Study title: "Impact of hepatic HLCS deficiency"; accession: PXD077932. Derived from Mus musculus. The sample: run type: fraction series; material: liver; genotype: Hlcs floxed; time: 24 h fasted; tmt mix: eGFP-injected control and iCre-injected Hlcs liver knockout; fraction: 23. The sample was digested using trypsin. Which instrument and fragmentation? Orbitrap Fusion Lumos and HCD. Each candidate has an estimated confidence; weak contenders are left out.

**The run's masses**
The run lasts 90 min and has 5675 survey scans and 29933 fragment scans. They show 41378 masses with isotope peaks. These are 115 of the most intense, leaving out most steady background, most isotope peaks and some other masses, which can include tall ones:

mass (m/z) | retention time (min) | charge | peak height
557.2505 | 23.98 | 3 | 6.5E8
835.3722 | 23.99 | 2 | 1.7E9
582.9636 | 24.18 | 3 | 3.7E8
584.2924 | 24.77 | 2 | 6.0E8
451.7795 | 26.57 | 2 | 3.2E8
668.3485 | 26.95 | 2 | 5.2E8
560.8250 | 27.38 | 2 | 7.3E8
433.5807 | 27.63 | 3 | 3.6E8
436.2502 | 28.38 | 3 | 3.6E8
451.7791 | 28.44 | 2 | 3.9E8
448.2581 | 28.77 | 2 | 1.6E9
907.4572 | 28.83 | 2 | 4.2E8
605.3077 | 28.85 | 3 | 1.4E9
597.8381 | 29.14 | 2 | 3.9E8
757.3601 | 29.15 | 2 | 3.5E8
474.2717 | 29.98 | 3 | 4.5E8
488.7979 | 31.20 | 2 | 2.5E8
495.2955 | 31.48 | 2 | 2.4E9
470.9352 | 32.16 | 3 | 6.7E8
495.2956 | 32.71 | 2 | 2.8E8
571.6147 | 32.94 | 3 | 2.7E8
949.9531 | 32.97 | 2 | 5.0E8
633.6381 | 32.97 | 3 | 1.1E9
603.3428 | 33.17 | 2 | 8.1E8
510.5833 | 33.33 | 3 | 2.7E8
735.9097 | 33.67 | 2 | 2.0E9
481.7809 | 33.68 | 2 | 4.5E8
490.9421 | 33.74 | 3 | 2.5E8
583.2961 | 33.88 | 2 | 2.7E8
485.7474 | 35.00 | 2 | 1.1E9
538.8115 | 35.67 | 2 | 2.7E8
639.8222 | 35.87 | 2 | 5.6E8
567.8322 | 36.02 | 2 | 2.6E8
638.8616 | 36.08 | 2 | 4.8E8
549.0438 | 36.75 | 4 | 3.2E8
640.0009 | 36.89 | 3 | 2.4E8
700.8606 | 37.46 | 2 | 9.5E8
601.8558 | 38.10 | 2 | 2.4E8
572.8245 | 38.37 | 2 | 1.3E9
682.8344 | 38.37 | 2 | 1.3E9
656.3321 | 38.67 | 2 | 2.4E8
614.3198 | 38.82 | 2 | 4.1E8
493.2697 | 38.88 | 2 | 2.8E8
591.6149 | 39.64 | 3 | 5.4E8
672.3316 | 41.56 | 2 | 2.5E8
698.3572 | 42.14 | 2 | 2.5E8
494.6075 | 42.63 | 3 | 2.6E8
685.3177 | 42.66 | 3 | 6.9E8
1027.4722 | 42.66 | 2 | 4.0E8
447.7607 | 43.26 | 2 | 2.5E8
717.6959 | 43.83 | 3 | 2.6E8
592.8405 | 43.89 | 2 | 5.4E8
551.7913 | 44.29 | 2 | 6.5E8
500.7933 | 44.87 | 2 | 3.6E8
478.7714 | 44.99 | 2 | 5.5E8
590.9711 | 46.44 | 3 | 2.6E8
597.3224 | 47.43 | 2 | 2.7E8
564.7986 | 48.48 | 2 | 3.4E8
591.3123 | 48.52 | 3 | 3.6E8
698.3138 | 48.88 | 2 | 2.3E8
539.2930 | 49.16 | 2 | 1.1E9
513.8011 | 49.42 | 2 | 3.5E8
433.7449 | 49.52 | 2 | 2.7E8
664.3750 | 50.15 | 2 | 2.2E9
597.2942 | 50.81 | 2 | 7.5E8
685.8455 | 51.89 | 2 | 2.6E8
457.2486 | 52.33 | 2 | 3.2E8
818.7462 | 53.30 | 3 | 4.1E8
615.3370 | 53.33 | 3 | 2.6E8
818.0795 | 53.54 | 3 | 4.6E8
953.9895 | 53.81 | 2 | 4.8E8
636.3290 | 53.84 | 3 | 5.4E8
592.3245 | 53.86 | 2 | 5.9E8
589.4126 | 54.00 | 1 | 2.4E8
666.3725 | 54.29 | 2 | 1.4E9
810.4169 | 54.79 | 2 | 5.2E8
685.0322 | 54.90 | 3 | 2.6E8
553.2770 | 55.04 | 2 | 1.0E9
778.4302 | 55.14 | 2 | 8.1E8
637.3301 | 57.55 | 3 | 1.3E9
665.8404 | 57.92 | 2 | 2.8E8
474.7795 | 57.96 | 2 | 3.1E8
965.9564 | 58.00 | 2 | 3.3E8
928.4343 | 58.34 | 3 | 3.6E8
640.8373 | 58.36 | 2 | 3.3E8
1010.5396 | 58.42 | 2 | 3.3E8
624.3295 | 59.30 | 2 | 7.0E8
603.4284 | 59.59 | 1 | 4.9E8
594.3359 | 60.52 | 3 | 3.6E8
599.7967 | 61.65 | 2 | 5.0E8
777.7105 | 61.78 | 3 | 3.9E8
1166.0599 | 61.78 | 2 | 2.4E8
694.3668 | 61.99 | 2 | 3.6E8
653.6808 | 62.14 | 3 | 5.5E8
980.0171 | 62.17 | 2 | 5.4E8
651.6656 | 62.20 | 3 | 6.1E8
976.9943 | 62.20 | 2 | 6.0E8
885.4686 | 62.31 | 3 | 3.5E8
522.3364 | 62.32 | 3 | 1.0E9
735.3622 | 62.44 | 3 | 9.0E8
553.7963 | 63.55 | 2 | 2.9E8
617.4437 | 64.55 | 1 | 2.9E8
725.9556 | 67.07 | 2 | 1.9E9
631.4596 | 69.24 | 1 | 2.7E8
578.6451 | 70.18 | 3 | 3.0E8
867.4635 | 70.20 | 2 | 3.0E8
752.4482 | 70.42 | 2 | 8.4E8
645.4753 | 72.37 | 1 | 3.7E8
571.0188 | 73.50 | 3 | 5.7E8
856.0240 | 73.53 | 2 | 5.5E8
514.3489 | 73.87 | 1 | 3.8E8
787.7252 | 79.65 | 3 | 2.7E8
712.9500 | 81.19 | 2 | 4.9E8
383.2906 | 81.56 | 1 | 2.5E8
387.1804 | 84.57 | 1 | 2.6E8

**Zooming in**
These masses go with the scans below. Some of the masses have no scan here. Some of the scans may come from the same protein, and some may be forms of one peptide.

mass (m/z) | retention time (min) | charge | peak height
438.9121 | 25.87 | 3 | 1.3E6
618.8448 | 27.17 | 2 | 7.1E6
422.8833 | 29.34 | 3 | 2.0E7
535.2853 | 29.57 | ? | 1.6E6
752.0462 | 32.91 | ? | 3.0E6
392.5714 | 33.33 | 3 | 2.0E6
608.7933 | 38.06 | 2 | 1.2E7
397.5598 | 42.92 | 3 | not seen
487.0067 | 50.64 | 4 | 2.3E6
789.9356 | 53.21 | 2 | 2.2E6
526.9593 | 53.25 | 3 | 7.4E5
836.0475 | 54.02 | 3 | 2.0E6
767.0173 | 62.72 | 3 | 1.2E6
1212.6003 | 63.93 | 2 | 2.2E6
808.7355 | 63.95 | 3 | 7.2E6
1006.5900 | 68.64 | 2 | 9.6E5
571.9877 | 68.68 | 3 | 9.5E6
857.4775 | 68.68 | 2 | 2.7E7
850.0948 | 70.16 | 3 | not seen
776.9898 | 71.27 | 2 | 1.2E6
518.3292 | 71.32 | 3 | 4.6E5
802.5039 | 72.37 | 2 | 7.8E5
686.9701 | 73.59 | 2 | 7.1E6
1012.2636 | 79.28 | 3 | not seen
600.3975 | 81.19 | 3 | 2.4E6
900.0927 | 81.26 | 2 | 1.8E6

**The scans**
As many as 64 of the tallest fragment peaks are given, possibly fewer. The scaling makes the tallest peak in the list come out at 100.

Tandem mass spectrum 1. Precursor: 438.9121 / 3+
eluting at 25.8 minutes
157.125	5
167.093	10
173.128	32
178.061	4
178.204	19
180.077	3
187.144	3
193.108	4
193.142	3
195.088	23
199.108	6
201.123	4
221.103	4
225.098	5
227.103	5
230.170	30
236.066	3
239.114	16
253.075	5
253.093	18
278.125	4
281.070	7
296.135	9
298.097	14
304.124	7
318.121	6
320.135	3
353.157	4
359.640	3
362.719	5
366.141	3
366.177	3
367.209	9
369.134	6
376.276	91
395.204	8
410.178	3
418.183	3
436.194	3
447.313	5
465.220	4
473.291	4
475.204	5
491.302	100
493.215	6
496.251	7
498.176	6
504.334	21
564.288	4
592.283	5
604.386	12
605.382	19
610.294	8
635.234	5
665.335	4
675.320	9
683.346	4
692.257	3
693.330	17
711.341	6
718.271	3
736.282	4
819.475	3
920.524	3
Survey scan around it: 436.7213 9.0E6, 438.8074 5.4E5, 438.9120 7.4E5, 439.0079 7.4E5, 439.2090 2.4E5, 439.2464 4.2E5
Possible sequences:
1) SLGHTGGTLDK[+229.1629] (very strong, 99%)
From: Thymidine phosphorylase (Tymp, Q99N42)
Interpreted peaks: [(376.28, "y1"), (491.30, "y2"), (604.39, "y3"), (819.48, "y6"), (920.52, "y7"), (201.12, "b2"), (395.20, "b4"), (496.25, "b5"), (610.29, "b7"), (711.34, "b8"), (473.29, "y2-H2O"), (592.28, "b7-H2O"), (693.33, "b8-H2O"), (173.13, "a2"), (367.21, "a4"), (683.35, "a8"), (167.09, "int GH-CO"), (195.09, "int GH"), (221.10, "int HT-H2O"), (239.11, "int HT"), (278.13, "int GHT-H2O"), (296.14, "int GHT"), (353.16, "int GHTG"), (230.17, "tag ion")]

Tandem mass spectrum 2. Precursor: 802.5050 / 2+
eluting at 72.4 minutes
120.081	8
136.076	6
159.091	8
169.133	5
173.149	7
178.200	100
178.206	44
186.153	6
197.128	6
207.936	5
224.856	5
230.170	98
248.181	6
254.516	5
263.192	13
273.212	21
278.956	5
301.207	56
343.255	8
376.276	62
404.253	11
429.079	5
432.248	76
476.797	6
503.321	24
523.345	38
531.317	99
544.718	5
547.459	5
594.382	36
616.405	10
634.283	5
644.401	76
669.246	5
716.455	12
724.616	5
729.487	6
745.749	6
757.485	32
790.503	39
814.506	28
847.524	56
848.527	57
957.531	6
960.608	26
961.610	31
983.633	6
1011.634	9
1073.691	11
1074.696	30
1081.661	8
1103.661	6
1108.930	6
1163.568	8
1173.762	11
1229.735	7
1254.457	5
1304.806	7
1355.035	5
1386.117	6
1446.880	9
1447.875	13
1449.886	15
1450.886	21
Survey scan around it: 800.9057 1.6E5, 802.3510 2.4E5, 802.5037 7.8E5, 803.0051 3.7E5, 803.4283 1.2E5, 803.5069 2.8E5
Possible sequences:
1) [+229.1629]-AMVLLGPVAFK[+229.1629] (very strong, 99%)
From: Molybdenum cofactor biosynthesis protein 1 (Mocs1, Q5RKZ7)
Interpreted peaks: [(376.28, "y1"), (523.35, "y2"), (594.38, "y3"), (790.50, "y5"), (847.52, "y6"), (960.61, "y7"), (1073.69, "y8"), (301.21, "b1"), (432.25, "b2"), (531.32, "b3"), (644.40, "b4"), (757.49, "b5"), (814.51, "b6"), (1081.66, "b9"), (273.21, "a1"), (404.25, "a2"), (503.32, "a3"), (616.41, "a4"), (729.49, "a5"), (169.13, "int PV-CO"), (197.13, "int PV"), (120.08, "F immonium"), (230.17, "tag ion"), (848.53, "y6 isotope"), (961.61, "y7 isotope")]

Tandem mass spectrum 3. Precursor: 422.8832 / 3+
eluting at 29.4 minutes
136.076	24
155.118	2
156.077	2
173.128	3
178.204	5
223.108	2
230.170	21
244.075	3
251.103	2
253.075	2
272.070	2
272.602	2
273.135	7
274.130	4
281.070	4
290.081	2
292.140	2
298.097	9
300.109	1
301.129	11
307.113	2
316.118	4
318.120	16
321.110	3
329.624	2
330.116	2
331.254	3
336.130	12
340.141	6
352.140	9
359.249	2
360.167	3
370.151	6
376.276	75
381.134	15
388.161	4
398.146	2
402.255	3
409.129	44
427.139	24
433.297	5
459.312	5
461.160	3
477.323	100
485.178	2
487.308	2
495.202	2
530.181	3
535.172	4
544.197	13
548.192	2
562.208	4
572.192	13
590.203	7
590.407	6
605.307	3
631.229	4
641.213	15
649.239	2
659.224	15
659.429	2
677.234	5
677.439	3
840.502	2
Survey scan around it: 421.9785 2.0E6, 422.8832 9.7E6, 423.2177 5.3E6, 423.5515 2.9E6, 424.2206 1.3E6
Possible sequences:
1) EC[+57.0215]HYSITK[+229.1629] (very strong, 99%)
From: Cysteine sulfinic acid decarboxylase (Csad, Q9DBE0)
Interpreted peaks: [(376.28, "y1"), (477.32, "y2"), (590.41, "y3"), (677.44, "y4"), (840.50, "y5"), (290.08, "b2"), (427.14, "b3"), (590.20, "b4"), (677.23, "b5"), (359.25, "y1-NH3"), (459.31, "y2-H2O"), (659.43, "y4-H2O"), (272.07, "b2-H2O"), (409.13, "b3-H2O"), (572.19, "b4-H2O"), (659.22, "b5-H2O"), (330.12, "b5-H2O 2+"), (562.21, "a4"), (649.24, "a5"), (223.11, "int YS-CO"), (251.10, "int YS"), (273.14, "int HY-CO"), (298.10, "int C[+57.0215]H"), (301.13, "int HY"), (370.15, "int HYS-H2O"), (388.16, "int HYS"), (461.16, "int C[+57.0215]HY"), (548.19, "int C[+57.0215]HYS"), (136.08, "Y immonium"), (230.17, "tag ion")]

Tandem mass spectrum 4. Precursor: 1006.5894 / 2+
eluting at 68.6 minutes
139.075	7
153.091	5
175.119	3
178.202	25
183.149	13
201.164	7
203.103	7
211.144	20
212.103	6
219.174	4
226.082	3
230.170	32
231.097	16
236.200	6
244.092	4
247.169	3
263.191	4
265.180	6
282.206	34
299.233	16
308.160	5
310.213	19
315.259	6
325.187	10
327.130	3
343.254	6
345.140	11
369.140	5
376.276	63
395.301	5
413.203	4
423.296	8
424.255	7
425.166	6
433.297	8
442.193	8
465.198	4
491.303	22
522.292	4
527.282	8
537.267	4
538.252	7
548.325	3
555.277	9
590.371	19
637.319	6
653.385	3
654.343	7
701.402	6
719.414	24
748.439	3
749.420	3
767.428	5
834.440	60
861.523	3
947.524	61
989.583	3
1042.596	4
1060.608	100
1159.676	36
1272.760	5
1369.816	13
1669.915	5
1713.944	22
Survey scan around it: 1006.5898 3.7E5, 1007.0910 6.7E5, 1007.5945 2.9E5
Possible sequences: no reliable match

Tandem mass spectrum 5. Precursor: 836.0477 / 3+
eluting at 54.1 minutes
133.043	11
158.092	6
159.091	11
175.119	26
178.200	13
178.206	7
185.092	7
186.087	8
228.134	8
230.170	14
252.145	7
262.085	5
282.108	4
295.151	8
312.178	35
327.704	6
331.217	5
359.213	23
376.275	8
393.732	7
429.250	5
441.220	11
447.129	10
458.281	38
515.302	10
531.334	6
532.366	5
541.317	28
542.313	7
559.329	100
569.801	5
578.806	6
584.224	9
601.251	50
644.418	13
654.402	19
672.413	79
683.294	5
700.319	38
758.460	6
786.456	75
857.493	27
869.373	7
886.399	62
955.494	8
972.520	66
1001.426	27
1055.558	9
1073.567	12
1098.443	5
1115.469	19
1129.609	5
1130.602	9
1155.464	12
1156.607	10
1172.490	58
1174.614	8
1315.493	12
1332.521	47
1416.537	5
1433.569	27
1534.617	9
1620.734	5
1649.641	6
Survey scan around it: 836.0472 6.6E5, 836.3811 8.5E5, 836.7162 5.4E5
Possible sequences:
1) [+229.1629]-EVTINADTTC[+57.0215]GNDWVC[+57.0215]EHR (very strong, 99%)
From: Pancreatic alpha-amylase 2a5 (Amy2a5, P00688)
Interpreted peaks: [(175.12, "y1"), (312.18, "y2"), (441.22, "y3"), (601.25, "y4"), (700.32, "y5"), (886.40, "y6"), (1001.43, "y7"), (1115.47, "y8"), (1172.49, "y9"), (1332.52, "y10"), (1433.57, "y11"), (1534.62, "y12"), (1649.64, "y13"), (359.21, "b1"), (458.28, "b2"), (559.33, "b3"), (672.41, "b4"), (786.46, "b5"), (857.49, "b6"), (972.52, "b7"), (1073.57, "b8"), (1174.61, "b9"), (1620.73, "b13"), (158.09, "y1-NH3"), (295.15, "y2-NH3"), (584.22, "y4-NH3"), (683.29, "y5-NH3"), (869.37, "y6-NH3"), (1098.44, "y8-NH3"), (1155.46, "y9-NH3"), (1315.49, "y10-NH3"), (1416.54, "y11-NH3"), (541.32, "b3-H2O"), (654.40, "b4-H2O"), (955.49, "b7-NH3"), (1055.56, "b8-H2O"), (1156.61, "b9-H2O"), (331.22, "a1"), (531.33, "a3"), (644.42, "a4"), (758.46, "a5"), (186.09, "int NA"), (228.13, "int IN"), (262.09, "int TC[+57.0215]"), (447.13, "int C[+57.0215]GND"), (133.04, "C(cam) immonium"), (159.09, "W immonium"), (230.17, "tag ion")]

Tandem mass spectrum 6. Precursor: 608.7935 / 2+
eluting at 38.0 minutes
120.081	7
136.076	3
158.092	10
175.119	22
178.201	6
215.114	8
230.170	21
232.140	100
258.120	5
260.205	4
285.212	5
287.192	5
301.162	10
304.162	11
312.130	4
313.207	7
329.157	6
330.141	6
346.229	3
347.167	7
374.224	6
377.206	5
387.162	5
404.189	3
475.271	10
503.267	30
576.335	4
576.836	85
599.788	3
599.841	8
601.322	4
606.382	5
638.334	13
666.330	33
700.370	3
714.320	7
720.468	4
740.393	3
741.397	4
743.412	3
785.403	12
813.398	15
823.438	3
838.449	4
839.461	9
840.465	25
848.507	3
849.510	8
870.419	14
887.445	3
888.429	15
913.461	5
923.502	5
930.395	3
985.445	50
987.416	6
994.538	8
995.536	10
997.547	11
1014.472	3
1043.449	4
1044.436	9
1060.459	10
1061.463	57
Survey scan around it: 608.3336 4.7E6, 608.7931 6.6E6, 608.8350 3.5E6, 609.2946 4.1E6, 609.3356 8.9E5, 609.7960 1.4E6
Possible sequences:
1) [+229.1629]-GSEYFGN[+0.9840]GR (very strong, 99%)
From: Pancreatic alpha-amylase 2a5 (Amy2a5, P00688)
Interpreted peaks: [(175.12, "y1"), (232.14, "y2"), (347.17, "y3"), (404.19, "y4"), (714.32, "y6"), (930.40, "y8"), (287.19, "b1"), (374.22, "b2"), (503.27, "b3"), (666.33, "b4"), (813.40, "b5"), (870.42, "b6"), (985.45, "b7"), (158.09, "y1-NH3"), (215.11, "y2-NH3"), (329.16, "y3-H2O"), (330.14, "y3-NH3"), (387.16, "y4-NH3"), (346.23, "a2"), (475.27, "a3"), (638.33, "a4"), (785.40, "a5"), (599.79, "parent-H2O 2+"), (120.08, "F immonium"), (136.08, "Y immonium"), (230.17, "tag ion")]

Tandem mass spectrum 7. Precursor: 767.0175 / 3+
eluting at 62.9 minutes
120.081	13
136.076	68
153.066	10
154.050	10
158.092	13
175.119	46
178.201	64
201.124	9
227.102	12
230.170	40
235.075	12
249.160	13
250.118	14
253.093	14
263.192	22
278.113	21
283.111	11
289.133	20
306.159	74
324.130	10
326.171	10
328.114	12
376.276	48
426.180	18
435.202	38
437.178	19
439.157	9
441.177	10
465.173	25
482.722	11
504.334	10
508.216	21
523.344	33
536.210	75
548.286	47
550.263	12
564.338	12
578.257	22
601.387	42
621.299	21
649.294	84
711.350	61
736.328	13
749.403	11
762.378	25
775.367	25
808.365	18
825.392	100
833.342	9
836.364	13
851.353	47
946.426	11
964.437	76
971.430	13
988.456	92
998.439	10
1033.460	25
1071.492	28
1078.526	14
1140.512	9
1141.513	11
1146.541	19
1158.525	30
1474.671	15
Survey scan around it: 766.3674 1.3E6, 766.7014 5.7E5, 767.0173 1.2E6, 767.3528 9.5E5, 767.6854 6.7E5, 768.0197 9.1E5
Possible sequences:
1) IPDDHAISDLSM[+15.9949]YNYIEMR (very strong, 99%)
From: Kynurenine 3-monooxygenase (Kmo, Q91WN4)
Interpreted peaks: [(175.12, "y1"), (306.16, "y2"), (435.20, "y3"), (548.29, "y4"), (711.35, "y5"), (825.39, "y6"), (988.46, "y7"), (326.17, "b3"), (578.26, "b5"), (649.29, "b6"), (762.38, "b7"), (964.44, "b9"), (482.72, "b9 2+"), (158.09, "y1-NH3"), (289.13, "y2-NH3"), (808.37, "y6-NH3"), (971.43, "y7-NH3"), (1071.49, "y8-CH4SO"), (1158.53, "y9-CH4SO"), (946.43, "b9-H2O"), (1146.54, "b11-H2O"), (550.26, "a5"), (621.30, "a6"), (201.12, "int IS"), (235.08, "int SM[+15.9949]"), (250.12, "int YN-CO"), (253.09, "int DH"), (278.11, "int YN"), (324.13, "int DHA"), (328.11, "int PDD"), (439.16, "int DDHA"), (441.18, "int YNY"), (465.17, "int PDDH"), (536.21, "int PDDHA"), (136.08, "Y immonium")]

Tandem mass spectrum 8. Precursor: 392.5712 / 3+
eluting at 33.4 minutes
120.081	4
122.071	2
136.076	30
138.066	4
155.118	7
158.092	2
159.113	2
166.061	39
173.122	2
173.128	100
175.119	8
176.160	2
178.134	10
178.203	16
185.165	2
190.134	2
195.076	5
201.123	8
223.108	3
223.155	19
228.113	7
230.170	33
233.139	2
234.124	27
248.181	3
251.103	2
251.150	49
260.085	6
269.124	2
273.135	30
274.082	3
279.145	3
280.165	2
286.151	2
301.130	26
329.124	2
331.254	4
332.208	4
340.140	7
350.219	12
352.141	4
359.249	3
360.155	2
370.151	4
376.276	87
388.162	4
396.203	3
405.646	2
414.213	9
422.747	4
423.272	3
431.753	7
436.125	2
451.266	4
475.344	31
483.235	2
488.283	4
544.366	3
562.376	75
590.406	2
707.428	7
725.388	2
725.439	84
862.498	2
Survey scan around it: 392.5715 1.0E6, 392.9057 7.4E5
Possible sequences:
1) TVIHYSVK[+229.1629] (very strong, 99%)
From: Cysteine sulfinic acid decarboxylase (Csad, Q9DBE0)
Interpreted peaks: [(376.28, "y1"), (475.34, "y2"), (562.38, "y3"), (725.44, "y4"), (862.50, "y5"), (431.75, "y5 2+"), (201.12, "b2"), (451.27, "b4"), (359.25, "y1-NH3"), (544.37, "y3-H2O"), (707.43, "y4-H2O"), (422.75, "y5-H2O 2+"), (173.13, "a2"), (423.27, "a4"), (223.11, "int YS-CO"), (223.16, "int IH-CO"), (251.10, "int YS"), (251.15, "int IH"), (273.14, "int HY-CO"), (301.13, "int HY"), (350.22, "int VIH"), (370.15, "int HYS-H2O"), (388.16, "int HYS"), (414.21, "int IHY"), (136.08, "Y immonium"), (230.17, "tag ion")]

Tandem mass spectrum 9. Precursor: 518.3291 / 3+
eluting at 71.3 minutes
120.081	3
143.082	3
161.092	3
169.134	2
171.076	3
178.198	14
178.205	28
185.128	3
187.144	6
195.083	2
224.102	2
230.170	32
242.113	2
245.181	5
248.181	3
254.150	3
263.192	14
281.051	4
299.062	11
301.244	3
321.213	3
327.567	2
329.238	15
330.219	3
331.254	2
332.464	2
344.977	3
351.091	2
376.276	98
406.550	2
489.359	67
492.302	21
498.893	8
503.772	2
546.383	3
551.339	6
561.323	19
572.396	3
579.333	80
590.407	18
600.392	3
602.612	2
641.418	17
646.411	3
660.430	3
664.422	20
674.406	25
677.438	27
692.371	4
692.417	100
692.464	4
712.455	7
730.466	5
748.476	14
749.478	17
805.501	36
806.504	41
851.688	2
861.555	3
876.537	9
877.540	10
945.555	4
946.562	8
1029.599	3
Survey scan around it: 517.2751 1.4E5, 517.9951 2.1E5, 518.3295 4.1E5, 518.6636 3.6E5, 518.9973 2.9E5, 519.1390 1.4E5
Possible sequences:
1) [+229.1629]-VYSILASTLK[+229.1629] (very strong, 99%)
From: WD repeat-containing protein 1 (Wdr1, O88342)
Interpreted peaks: [(376.28, "y1"), (489.36, "y2"), (245.18, "y2 2+"), (590.41, "y3"), (677.44, "y4"), (748.48, "y5"), (861.56, "y6"), (329.24, "b1"), (492.30, "b2"), (579.33, "b3"), (692.42, "b4"), (805.50, "b5"), (876.54, "b6"), (572.40, "y3-H2O"), (330.22, "y4-H2O 2+"), (730.47, "y5-H2O"), (561.32, "b3-H2O"), (674.41, "b4-H2O"), (945.56, "b7-H2O"), (301.24, "a1"), (551.34, "a3"), (664.42, "a4"), (185.13, "int LA"), (230.17, "tag ion"), (877.54, "b6 isotope")]

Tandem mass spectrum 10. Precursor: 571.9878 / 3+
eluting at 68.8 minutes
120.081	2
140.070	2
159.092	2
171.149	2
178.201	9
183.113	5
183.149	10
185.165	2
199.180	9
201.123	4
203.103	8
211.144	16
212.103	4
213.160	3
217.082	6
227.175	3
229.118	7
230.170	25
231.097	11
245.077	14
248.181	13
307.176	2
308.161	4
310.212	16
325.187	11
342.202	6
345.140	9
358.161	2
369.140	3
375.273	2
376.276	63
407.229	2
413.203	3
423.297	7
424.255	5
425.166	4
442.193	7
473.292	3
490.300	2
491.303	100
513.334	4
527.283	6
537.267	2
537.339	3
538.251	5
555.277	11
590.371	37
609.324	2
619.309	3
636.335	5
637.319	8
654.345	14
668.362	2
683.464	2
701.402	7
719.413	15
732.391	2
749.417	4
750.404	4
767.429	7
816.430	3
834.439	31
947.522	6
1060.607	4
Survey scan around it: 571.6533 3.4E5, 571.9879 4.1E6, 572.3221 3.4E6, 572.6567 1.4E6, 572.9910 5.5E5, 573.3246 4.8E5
Possible sequences:
1) TENPLVLIDEVDK[+229.1629] (very strong, 99%)
From: Lon protease homolog, mitochondrial (Lonp1, Q8CGK3)
Interpreted peaks: [(376.28, "y1"), (491.30, "y2"), (590.37, "y3"), (719.41, "y4"), (834.44, "y5"), (947.52, "y6"), (1060.61, "y7"), (231.10, "b2"), (345.14, "b3"), (442.19, "b4"), (555.28, "b5"), (654.35, "b6"), (767.43, "b7"), (473.29, "y2-H2O"), (701.40, "y4-H2O"), (816.43, "y5-H2O"), (425.17, "b4-NH3"), (537.27, "b5-H2O"), (538.25, "b5-NH3"), (636.34, "b6-H2O"), (637.32, "b6-NH3"), (749.42, "b7-H2O"), (750.40, "b7-NH3"), (203.10, "a2"), (527.28, "a5"), (183.15, "int PL-CO"), (185.17, "int LV-CO"), (199.18, "int LI-CO"), (201.12, "int ID-CO"), (211.14, "int PL"), (212.10, "int NP"), (213.16, "int LV"), (217.08, "int DE-CO"), (227.18, "int LI"), (229.12, "int ID"), (245.08, "int DE"), (310.21, "int PLV"), (325.19, "int NPL"), (342.20, "int LID"), (358.16, "int IDE"), (423.30, "int PLVL"), (424.26, "int NPLV"), (230.17, "tag ion")]

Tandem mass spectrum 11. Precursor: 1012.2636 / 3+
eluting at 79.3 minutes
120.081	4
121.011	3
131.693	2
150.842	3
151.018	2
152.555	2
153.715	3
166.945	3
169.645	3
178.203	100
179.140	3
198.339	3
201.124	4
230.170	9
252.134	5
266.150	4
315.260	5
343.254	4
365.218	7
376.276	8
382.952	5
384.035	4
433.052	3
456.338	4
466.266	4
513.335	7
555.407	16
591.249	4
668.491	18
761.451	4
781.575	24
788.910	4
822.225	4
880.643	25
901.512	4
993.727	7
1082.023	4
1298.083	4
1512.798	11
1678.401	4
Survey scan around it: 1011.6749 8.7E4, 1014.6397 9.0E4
Possible sequences:
1) [+229.1629]-LLVILVIPPAVTPGTDQLGM[+15.9949]FTHK[+229.1629] (strong, 90%)
From: Chitinase domain-containing protein 1 (Chid1, Q922Q9)
Interpreted peaks: [(376.28, "y1"), (513.34, "y2"), (761.45, "y4"), (788.91, "y12 2+"), (343.25, "b1"), (456.34, "b2"), (555.41, "b3"), (668.49, "b4"), (781.58, "b5"), (880.64, "b6"), (993.73, "b7"), (901.51, "y6-CH4SO"), (1512.80, "y12-CH4SO"), (315.26, "a1"), (266.15, "int PPA"), (365.22, "int PPAV"), (466.27, "int PPAVT"), (120.08, "F immonium"), (230.17, "tag ion")]

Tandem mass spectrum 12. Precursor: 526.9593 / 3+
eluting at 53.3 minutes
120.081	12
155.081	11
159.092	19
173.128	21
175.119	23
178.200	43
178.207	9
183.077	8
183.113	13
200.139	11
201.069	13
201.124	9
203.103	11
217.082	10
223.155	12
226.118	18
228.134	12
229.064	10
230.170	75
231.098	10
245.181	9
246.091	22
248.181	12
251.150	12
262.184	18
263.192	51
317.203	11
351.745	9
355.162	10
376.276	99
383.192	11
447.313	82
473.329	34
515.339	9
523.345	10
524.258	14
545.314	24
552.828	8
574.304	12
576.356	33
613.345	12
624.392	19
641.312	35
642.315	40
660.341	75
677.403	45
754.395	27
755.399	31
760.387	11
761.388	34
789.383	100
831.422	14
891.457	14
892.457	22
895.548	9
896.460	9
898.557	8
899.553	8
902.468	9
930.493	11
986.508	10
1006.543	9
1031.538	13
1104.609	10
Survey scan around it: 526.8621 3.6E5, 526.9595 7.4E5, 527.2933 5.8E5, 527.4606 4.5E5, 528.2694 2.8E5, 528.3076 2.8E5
Possible sequences:
1) [+229.1629]-SIDDEITEAK[+229.1629] (very strong, 99%)
From: 5'-AMP-activated protein kinase catalytic subunit alpha-1 (Prkaa1, Q5EG47)
Interpreted peaks: [(376.28, "y1"), (447.31, "y2"), (576.36, "y3"), (677.40, "y4"), (317.20, "b1"), (545.31, "b3"), (660.34, "b4"), (789.38, "b5"), (902.47, "b6"), (761.39, "a5"), (230.17, "tag ion")]

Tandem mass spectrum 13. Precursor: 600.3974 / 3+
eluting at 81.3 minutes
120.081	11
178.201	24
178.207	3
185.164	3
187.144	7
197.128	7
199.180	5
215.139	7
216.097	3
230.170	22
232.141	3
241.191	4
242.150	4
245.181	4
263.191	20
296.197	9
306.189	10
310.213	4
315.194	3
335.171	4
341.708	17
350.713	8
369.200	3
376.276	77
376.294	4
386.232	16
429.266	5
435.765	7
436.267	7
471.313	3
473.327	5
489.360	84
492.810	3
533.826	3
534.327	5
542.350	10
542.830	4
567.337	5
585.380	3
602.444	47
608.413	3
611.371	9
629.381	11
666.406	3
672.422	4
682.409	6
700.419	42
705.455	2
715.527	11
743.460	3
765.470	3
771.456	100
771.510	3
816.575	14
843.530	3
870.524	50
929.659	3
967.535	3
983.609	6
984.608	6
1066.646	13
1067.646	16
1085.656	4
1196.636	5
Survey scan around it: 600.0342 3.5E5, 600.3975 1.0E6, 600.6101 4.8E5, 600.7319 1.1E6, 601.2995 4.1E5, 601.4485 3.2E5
Possible sequences:
1) [+229.1629]-AQLSAAVLTLLIK[+229.1629] (very strong, 99%)
From: Lon protease homolog, mitochondrial (Lonp1, Q8CGK3)
Interpreted peaks: [(376.28, "y1"), (489.36, "y2"), (245.18, "y2 2+"), (602.44, "y3"), (715.53, "y4"), (816.58, "y5"), (929.66, "y6"), (429.27, "b2"), (542.35, "b3"), (629.38, "b4"), (700.42, "b5"), (771.46, "b6"), (870.52, "b7"), (983.61, "b8"), (611.37, "b4-H2O"), (682.41, "b5-H2O"), (1066.65, "b9-H2O"), (672.42, "a5"), (743.46, "a6"), (187.14, "int LT-CO"), (197.13, "int LT-H2O"), (215.14, "int LT"), (242.15, "int QL"), (230.17, "tag ion"), (984.61, "b8 isotope"), (1067.65, "b9-H2O isotope")]

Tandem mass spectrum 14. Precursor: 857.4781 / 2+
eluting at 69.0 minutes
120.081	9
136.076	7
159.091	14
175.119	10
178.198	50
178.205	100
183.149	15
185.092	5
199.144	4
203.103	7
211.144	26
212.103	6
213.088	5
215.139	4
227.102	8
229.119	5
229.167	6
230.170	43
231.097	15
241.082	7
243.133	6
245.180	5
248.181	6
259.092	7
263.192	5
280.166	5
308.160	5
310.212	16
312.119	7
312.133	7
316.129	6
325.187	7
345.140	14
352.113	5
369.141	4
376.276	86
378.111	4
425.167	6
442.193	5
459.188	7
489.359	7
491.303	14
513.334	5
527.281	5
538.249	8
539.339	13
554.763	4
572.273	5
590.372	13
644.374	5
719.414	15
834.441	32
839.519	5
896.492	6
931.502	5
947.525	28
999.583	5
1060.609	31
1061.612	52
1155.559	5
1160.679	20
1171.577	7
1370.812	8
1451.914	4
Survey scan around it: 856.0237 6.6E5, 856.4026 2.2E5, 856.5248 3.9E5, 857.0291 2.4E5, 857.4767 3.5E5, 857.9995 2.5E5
Same neutral mass as scan 10, at another charge and at about the same time. The peaks in common include that scan's b4, y1, y2, y3, y4, y5, y6 and y7.
Possible sequences:
1) TENPLVLIDEVDK[+229.1629] (very strong, 99%)
From: Lon protease homolog, mitochondrial (Lonp1, Q8CGK3)
Interpreted peaks: [(376.28, "y1"), (491.30, "y2"), (590.37, "y3"), (719.41, "y4"), (834.44, "y5"), (947.53, "y6"), (1060.61, "y7"), (231.10, "b2"), (345.14, "b3"), (442.19, "b4"), (213.09, "b2-H2O"), (425.17, "b4-NH3"), (538.25, "b5-NH3"), (203.10, "a2"), (310.21, "int PLV"), (325.19, "int NPL"), (230.17, "tag ion")]

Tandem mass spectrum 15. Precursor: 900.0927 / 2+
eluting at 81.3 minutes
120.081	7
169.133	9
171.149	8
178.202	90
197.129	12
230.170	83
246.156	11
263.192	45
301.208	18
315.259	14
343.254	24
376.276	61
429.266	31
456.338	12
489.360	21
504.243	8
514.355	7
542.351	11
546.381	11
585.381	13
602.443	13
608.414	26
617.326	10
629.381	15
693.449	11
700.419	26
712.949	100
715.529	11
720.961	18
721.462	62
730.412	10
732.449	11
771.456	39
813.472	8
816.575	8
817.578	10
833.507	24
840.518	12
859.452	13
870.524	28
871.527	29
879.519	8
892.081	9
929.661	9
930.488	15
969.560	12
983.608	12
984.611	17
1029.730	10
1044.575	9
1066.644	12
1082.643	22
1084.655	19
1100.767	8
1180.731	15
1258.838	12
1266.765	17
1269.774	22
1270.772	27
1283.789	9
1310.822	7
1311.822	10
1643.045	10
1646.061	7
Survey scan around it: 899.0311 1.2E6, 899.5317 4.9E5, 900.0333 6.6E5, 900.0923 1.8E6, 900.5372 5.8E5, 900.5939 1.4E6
The same neutral mass as scan 13, at another charge and at about the same time. The peaks in common include that scan's b7, b8, y1, y2, y3, y4, y5 and y6.
Possible sequences:
1) [+229.1629]-AQLSAAVLTLLIK[+229.1629] (very strong, 99%)
From: Lon protease homolog, mitochondrial (Lonp1, Q8CGK3)
Interpreted peaks: [(376.28, "y1"), (489.36, "y2"), (602.44, "y3"), (715.53, "y4"), (816.58, "y5"), (929.66, "y6"), (301.21, "b1"), (429.27, "b2"), (542.35, "b3"), (629.38, "b4"), (700.42, "b5"), (771.46, "b6"), (870.52, "b7"), (983.61, "b8"), (1084.66, "b9"), (1310.82, "b11"), (1066.64, "b9-H2O"), (514.36, "a3"), (230.17, "tag ion"), (871.53, "b7 isotope"), (1311.82, "b11 isotope")]

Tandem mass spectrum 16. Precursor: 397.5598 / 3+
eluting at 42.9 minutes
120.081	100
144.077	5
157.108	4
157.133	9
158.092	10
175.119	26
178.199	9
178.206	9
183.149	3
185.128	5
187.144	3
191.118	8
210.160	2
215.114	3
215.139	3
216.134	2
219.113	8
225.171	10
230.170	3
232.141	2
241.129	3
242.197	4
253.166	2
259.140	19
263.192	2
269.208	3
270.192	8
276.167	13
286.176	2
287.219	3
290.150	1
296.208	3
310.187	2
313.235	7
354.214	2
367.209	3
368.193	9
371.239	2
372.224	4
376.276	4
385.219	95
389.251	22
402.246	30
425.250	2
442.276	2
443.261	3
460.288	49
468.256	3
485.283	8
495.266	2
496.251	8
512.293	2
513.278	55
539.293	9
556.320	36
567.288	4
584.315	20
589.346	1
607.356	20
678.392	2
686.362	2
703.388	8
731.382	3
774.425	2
Possible sequences:
1) RIDQAFALTR (very strong, 99%)
From: Cysteine sulfinic acid decarboxylase (Csad, Q9DBE0)
Interpreted peaks: [(175.12, "y1"), (276.17, "y2"), (389.25, "y3"), (460.29, "y4"), (607.36, "y5"), (678.39, "y6"), (270.19, "b2"), (385.22, "b3"), (513.28, "b4"), (584.32, "b5"), (731.38, "b6"), (157.11, "y1-H2O"), (158.09, "y1-NH3"), (259.14, "y2-NH3"), (371.24, "y3-H2O"), (372.22, "y3-NH3"), (442.28, "y4-H2O"), (443.26, "y4-NH3"), (589.35, "y5-H2O"), (253.17, "b2-NH3"), (367.21, "b3-H2O"), (368.19, "b3-NH3"), (495.27, "b4-H2O"), (496.25, "b4-NH3"), (567.29, "b5-NH3"), (242.20, "a2"), (485.28, "a4"), (556.32, "a5"), (703.39, "a6"), (157.13, "int AL-CO"), (185.13, "int AL"), (187.14, "int LT-CO"), (191.12, "int AF-CO"), (215.14, "int LT"), (219.11, "int AF"), (286.18, "int ALT"), (290.15, "int AFA"), (120.08, "F immonium")]

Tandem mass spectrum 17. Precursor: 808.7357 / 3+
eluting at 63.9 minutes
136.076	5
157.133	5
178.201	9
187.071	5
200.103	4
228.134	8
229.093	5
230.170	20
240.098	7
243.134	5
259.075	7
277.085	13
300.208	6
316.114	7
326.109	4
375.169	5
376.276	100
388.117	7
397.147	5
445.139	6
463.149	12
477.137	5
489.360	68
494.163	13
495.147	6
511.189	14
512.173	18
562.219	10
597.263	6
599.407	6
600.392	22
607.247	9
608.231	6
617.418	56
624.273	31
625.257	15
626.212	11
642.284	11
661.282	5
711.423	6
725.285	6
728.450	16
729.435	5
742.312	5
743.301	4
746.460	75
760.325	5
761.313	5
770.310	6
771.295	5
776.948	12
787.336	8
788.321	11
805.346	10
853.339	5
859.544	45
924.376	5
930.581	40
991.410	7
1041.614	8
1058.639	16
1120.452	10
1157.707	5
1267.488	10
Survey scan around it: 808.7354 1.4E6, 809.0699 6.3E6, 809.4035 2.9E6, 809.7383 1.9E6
Possible sequences:
1) EGGGNNLYGEEM[+15.9949]VQALEQLK[+229.1629] (very strong, 99%)
From: Glutathione synthetase (Gss, P51855)
Interpreted peaks: [(376.28, "y1"), (489.36, "y2"), (617.42, "y3"), (746.46, "y4"), (859.54, "y5"), (930.58, "y6"), (1058.64, "y7"), (1157.71, "y8"), (187.07, "b2"), (642.28, "b7"), (805.35, "b8"), (991.41, "b10"), (1120.45, "b11"), (1267.49, "b12"), (599.41, "y3-H2O"), (600.39, "y3-NH3"), (728.45, "y4-H2O"), (729.44, "y4-NH3"), (1041.61, "y7-NH3"), (397.15, "b5-H2O"), (511.19, "b6-H2O"), (512.17, "b6-NH3"), (624.27, "b7-H2O"), (625.26, "b7-NH3"), (787.34, "b8-H2O"), (788.32, "b8-NH3"), (200.10, "int QA"), (228.13, "int NL"), (229.09, "int NN"), (243.13, "int LE"), (259.08, "int EM[+15.9949]-H2O"), (277.09, "int EM[+15.9949]"), (316.11, "int GEE"), (375.17, "int M[+15.9949]VQ"), (463.15, "int GEEM[+15.9949]"), (136.08, "Y immonium"), (230.17, "tag ion")]

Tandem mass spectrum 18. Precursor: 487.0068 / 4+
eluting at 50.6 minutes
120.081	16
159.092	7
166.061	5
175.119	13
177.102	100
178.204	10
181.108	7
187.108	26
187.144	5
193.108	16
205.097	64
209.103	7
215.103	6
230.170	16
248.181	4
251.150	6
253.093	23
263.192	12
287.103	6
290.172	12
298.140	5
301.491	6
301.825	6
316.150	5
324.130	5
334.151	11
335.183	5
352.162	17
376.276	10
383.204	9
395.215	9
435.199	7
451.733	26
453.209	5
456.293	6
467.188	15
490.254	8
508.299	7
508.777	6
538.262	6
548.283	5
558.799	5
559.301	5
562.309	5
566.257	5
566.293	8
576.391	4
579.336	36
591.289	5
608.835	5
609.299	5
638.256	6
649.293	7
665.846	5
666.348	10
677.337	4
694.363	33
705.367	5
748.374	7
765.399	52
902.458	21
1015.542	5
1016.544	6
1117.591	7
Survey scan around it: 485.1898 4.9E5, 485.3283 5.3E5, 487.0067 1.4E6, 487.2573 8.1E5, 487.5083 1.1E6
Possible sequences: unidentified

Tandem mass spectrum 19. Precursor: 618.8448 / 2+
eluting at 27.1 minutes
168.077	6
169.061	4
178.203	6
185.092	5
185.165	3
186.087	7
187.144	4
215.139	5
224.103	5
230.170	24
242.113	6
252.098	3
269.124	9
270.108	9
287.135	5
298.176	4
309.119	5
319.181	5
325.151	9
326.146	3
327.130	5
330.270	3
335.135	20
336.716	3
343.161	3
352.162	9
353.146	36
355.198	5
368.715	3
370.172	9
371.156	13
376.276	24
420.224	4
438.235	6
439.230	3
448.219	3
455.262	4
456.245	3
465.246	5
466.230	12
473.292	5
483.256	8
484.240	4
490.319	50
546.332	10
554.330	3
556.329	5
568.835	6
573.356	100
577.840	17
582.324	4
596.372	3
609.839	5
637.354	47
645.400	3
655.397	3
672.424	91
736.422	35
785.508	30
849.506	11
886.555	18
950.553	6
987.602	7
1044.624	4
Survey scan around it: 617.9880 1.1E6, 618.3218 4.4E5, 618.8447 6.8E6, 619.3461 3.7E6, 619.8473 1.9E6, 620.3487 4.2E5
Possible sequences:
1) QGTTLVM[+15.9949]NK[+229.1629] (very strong, 99%)
From: Glutathione synthetase (Gss, P51855)
Interpreted peaks: [(376.28, "y1"), (490.32, "y2"), (637.35, "y3"), (736.42, "y4"), (368.72, "y4 2+"), (849.51, "y5"), (950.55, "y6"), (186.09, "b2"), (287.14, "b3"), (473.29, "y2-NH3"), (573.36, "y3-CH4SO"), (672.42, "y4-CH4SO"), (336.72, "y4-CH4SO 2+"), (785.51, "y5-CH4SO"), (886.56, "y6-CH4SO"), (987.60, "y7-CH4SO"), (1044.62, "y8-CH4SO"), (168.08, "b2-H2O"), (169.06, "b2-NH3"), (269.12, "b3-H2O"), (270.11, "b3-NH3"), (370.17, "b4-H2O"), (371.16, "b4-NH3"), (483.26, "b5-H2O"), (484.24, "b5-NH3"), (582.32, "b6-H2O"), (609.84, "parent-H2O 2+"), (230.17, "tag ion")]

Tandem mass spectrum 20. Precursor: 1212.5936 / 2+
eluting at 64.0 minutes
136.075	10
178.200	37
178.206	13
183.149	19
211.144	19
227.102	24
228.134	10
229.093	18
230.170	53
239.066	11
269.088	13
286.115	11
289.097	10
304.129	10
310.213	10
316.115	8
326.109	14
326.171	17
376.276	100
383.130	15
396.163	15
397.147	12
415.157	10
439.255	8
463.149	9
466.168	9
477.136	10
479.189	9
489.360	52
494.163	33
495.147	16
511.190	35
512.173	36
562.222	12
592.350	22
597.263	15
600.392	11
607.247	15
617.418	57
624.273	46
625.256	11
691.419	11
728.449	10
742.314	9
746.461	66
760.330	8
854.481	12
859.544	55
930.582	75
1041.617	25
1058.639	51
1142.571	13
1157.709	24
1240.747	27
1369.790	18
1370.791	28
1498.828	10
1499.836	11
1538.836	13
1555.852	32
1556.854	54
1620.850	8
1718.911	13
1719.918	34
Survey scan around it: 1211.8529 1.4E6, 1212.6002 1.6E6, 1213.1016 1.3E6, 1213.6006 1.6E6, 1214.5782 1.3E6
The same neutral mass as scan 17, at another charge and at about the same time. Shared peaks include that scan's y1, y2, y3, y4, y5, y6, y7 and y8.
Possible sequences:
1) EGGGNNLYGEEM[+15.9949]VQALEQLK[+229.1629] (strong, 90%)
From: Glutathione synthetase (Gss, P51855)
Interpreted peaks: [(376.28, "y1"), (489.36, "y2"), (617.42, "y3"), (746.46, "y4"), (859.54, "y5"), (930.58, "y6"), (1058.64, "y7"), (1157.71, "y8"), (415.16, "b5"), (600.39, "y3-NH3"), (728.45, "y4-H2O"), (1041.62, "y7-NH3"), (1240.75, "y9-CH4SO"), (1369.79, "y10-CH4SO"), (1498.83, "y11-CH4SO"), (1555.85, "y12-CH4SO"), (1718.91, "y13-CH4SO"), (397.15, "b5-H2O"), (511.19, "b6-H2O"), (512.17, "b6-NH3"), (624.27, "b7-H2O"), (625.26, "b7-NH3"), (228.13, "int NL"), (229.09, "int NN"), (286.12, "int GNN"), (316.12, "int GEE"), (463.15, "int GEEM[+15.9949]"), (136.08, "Y immonium"), (230.17, "tag ion"), (1370.79, "y10-CH4SO isotope"), (1499.84, "y11-CH4SO isotope"), (1556.85, "y12-CH4SO isotope")]

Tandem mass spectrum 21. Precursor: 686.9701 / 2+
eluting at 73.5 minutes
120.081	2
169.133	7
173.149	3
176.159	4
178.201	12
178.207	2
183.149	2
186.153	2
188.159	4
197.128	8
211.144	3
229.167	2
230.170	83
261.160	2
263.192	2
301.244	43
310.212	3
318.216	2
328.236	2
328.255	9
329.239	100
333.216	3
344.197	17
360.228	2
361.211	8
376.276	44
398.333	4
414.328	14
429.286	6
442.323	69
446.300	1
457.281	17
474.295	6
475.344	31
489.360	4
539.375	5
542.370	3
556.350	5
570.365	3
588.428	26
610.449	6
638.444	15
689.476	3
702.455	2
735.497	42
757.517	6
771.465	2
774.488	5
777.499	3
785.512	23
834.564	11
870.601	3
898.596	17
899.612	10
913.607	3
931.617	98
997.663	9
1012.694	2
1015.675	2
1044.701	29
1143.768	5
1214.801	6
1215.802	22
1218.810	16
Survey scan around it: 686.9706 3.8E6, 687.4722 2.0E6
Possible sequences:
1) [+229.1629]-VLPVFLVK[+229.1629] (very strong, 99%)
From: Solute carrier family 22 member 18 (Slc67a1, Q78KK3)
Interpreted peaks: [(376.28, "y1"), (475.34, "y2"), (588.43, "y3"), (735.50, "y4"), (834.56, "y5"), (931.62, "y6"), (1044.70, "y7"), (329.24, "b1"), (442.32, "b2"), (539.38, "b3"), (638.44, "b4"), (785.51, "b5"), (898.60, "b6"), (997.66, "b7"), (301.24, "a1"), (414.33, "a2"), (610.45, "a4"), (757.52, "a5"), (870.60, "a6"), (169.13, "int PV-CO"), (183.15, "int LP-CO"), (197.13, "int PV"), (211.14, "int LP"), (261.16, "int FL"), (310.21, "int LPV"), (344.20, "int PVF"), (360.23, "int VFL"), (457.28, "int LPVF"), (556.35, "int PVFLV"), (120.08, "F immonium"), (230.17, "tag ion")]

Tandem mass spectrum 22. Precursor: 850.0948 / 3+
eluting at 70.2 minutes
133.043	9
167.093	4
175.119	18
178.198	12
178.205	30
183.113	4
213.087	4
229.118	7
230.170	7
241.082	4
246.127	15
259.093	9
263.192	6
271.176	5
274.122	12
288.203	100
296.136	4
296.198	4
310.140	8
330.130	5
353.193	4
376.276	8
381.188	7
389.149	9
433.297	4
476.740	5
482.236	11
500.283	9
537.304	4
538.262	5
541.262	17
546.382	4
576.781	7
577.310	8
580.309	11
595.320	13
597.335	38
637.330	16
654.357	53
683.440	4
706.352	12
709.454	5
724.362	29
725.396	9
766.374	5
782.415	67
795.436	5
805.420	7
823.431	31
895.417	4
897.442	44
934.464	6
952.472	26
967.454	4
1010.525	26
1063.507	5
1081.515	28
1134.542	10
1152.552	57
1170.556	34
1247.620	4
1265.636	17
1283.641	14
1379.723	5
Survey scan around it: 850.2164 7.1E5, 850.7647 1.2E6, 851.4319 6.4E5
Possible sequences:
1) SVGHTLEVEEALLC[+57.0215]LDGAGPPDLR (very strong, 99%)
From: Thymidine phosphorylase (Tymp, Q99N42)
Interpreted peaks: [(175.12, "y1"), (288.20, "y2"), (500.28, "y4"), (597.34, "y5"), (654.36, "y6"), (725.40, "y7"), (782.42, "y8"), (897.44, "y9"), (1010.53, "y10"), (1170.56, "y11"), (1283.64, "y12"), (381.19, "b4"), (482.24, "b5"), (595.32, "b6"), (724.36, "b7"), (823.43, "b8"), (952.47, "b9"), (476.74, "b9 2+"), (1081.52, "b10"), (541.26, "b10 2+"), (1152.55, "b11"), (576.78, "b11 2+"), (1265.64, "b12"), (271.18, "y2-NH3"), (580.31, "y5-NH3"), (637.33, "y6-NH3"), (577.31, "b6-H2O"), (706.35, "b7-H2O"), (805.42, "b8-H2O"), (934.46, "b9-H2O"), (1063.51, "b10-H2O"), (1134.54, "b11-H2O"), (1247.62, "b12-H2O"), (353.19, "a4"), (795.44, "a8"), (213.09, "int PD"), (229.12, "int EV"), (241.08, "int EE-H2O"), (246.13, "int LC[+57.0215]-CO"), (259.09, "int EE"), (274.12, "int LC[+57.0215]"), (296.14, "int GHT"), (310.14, "int PPD"), (330.13, "int EEA"), (389.15, "int C[+57.0215]LD"), (133.04, "C(cam) immonium")]

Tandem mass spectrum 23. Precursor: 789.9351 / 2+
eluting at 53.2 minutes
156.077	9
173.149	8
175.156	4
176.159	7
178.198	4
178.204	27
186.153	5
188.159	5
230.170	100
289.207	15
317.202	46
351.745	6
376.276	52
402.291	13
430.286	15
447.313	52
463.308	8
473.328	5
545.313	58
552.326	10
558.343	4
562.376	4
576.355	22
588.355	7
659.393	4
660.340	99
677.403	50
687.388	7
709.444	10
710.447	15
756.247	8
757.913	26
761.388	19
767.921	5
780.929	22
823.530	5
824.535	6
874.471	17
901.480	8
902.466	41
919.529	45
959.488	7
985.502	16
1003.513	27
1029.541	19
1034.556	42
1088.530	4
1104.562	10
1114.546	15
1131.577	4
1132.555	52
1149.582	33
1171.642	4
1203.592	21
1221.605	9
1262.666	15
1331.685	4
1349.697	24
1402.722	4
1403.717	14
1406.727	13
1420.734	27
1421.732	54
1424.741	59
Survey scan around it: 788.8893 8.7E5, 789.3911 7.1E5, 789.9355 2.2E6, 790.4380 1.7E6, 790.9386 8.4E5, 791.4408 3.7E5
The same neutral mass as scan 12, at another charge and at about the same time. The peaks in common include that scan's b1, b3, b4, b6, y1, y2, y3 and y4.
Possible sequences:
1) [+229.1629]-SIDDEITEAK[+229.1629] (very strong, 99%)
From: 5'-AMP-activated protein kinase catalytic subunit alpha-1 (Prkaa1, Q5EG47)
Interpreted peaks: [(376.28, "y1"), (447.31, "y2"), (576.36, "y3"), (677.40, "y4"), (919.53, "y6"), (1034.56, "y7"), (1149.58, "y8"), (1262.67, "y9"), (317.20, "b1"), (430.29, "b2"), (545.31, "b3"), (660.34, "b4"), (902.47, "b6"), (1003.51, "b7"), (1132.56, "b8"), (1203.59, "b9"), (558.34, "y3-H2O"), (659.39, "y4-H2O"), (1131.58, "y8-H2O"), (985.50, "b7-H2O"), (1114.55, "b8-H2O"), (289.21, "a1"), (402.29, "a2"), (874.47, "a6"), (1104.56, "a8"), (780.93, "parent-H2O 2+"), (230.17, "tag ion")]

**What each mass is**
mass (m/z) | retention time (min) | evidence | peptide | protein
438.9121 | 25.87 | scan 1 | SLGHTGGTLDK[+229.1629] | Tymp
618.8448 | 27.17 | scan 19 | QGTTLVM[+15.9949]NK[+229.1629] | Gss
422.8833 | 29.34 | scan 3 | EC[+57.0215]HYSITK[+229.1629] | Csad
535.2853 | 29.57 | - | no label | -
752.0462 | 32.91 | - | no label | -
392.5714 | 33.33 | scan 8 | TVIHYSVK[+229.1629] | Csad
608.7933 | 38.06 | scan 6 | [+229.1629]-GSEYFGN[+0.9840]GR | Amy2a5
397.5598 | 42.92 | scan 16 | RIDQAFALTR | Csad
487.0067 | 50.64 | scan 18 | no label | -
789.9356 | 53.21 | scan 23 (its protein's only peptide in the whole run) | [+229.1629]-SIDDEITEAK[+229.1629] | Prkaa1 (rests on one peptide)
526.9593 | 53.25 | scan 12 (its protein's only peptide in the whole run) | [+229.1629]-SIDDEITEAK[+229.1629] | Prkaa1 (rests on one peptide)
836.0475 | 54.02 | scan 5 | [+229.1629]-EVTINADTTC[+57.0215]GNDWVC[+57.0215]EHR | Amy2a5
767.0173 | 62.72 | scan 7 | IPDDHAISDLSM[+15.9949]YNYIEMR | Kmo
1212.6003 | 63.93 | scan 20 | EGGGNNLYGEEM[+15.9949]VQALEQLK[+229.1629] | Gss
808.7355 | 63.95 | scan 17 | EGGGNNLYGEEM[+15.9949]VQALEQLK[+229.1629] | Gss
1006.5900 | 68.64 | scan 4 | no label | -
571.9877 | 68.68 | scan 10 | TENPLVLIDEVDK[+229.1629] | Lonp1
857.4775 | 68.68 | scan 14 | TENPLVLIDEVDK[+229.1629] | Lonp1
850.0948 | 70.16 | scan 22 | SVGHTLEVEEALLC[+57.0215]LDGAGPPDLR | Tymp
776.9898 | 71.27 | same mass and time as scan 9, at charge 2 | [+229.1629]-VYSILASTLK[+229.1629] | Wdr1
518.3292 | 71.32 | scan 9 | [+229.1629]-VYSILASTLK[+229.1629] | Wdr1
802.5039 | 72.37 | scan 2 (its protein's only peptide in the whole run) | [+229.1629]-AMVLLGPVAFK[+229.1629] | Mocs1 (rests on one peptide)
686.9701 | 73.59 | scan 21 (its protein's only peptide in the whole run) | [+229.1629]-VLPVFLVK[+229.1629] | Slc67a1 (rests on one peptide)
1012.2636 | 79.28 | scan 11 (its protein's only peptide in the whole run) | [+229.1629]-LLVILVIPPAVTPGTDQLGM[+15.9949]FTHK[+229.1629] | Chid1 (rests on one peptide)
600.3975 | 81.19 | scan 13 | [+229.1629]-AQLSAAVLTLLIK[+229.1629] | Lonp1
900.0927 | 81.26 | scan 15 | [+229.1629]-AQLSAAVLTLLIK[+229.1629] | Lonp1

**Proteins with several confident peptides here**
- Scans 1 and 22: 2 peptides of Thymidine phosphorylase (Tymp, Q99N42). These scans cover residues 133-143 and 266-289 of its 471 residues.
- Scans 3, 8 and 16: 3 peptides of Cysteine sulfinic acid decarboxylase (Csad, Q9DBE0). These scans cover residues 76-83, 189-196 and 380-389 of its 493 residues.
- Scans 5 and 6: 2 peptides of Pancreatic alpha-amylase 2a5 (Amy2a5, P00688). These scans cover residues 256-264 and 381-399 of its 508 residues.
- Scans 10, 13, 14 and 15: 2 peptides of Lon protease homolog, mitochondrial (Lonp1, Q8CGK3). These scans cover residues 571-583 and 678-690 of its 949 residues.
- Scans 17, 19 and 20: 2 peptides of Glutathione synthetase (Gss, P51855). These scans cover residues 368-387 and 435-443 of its 474 residues.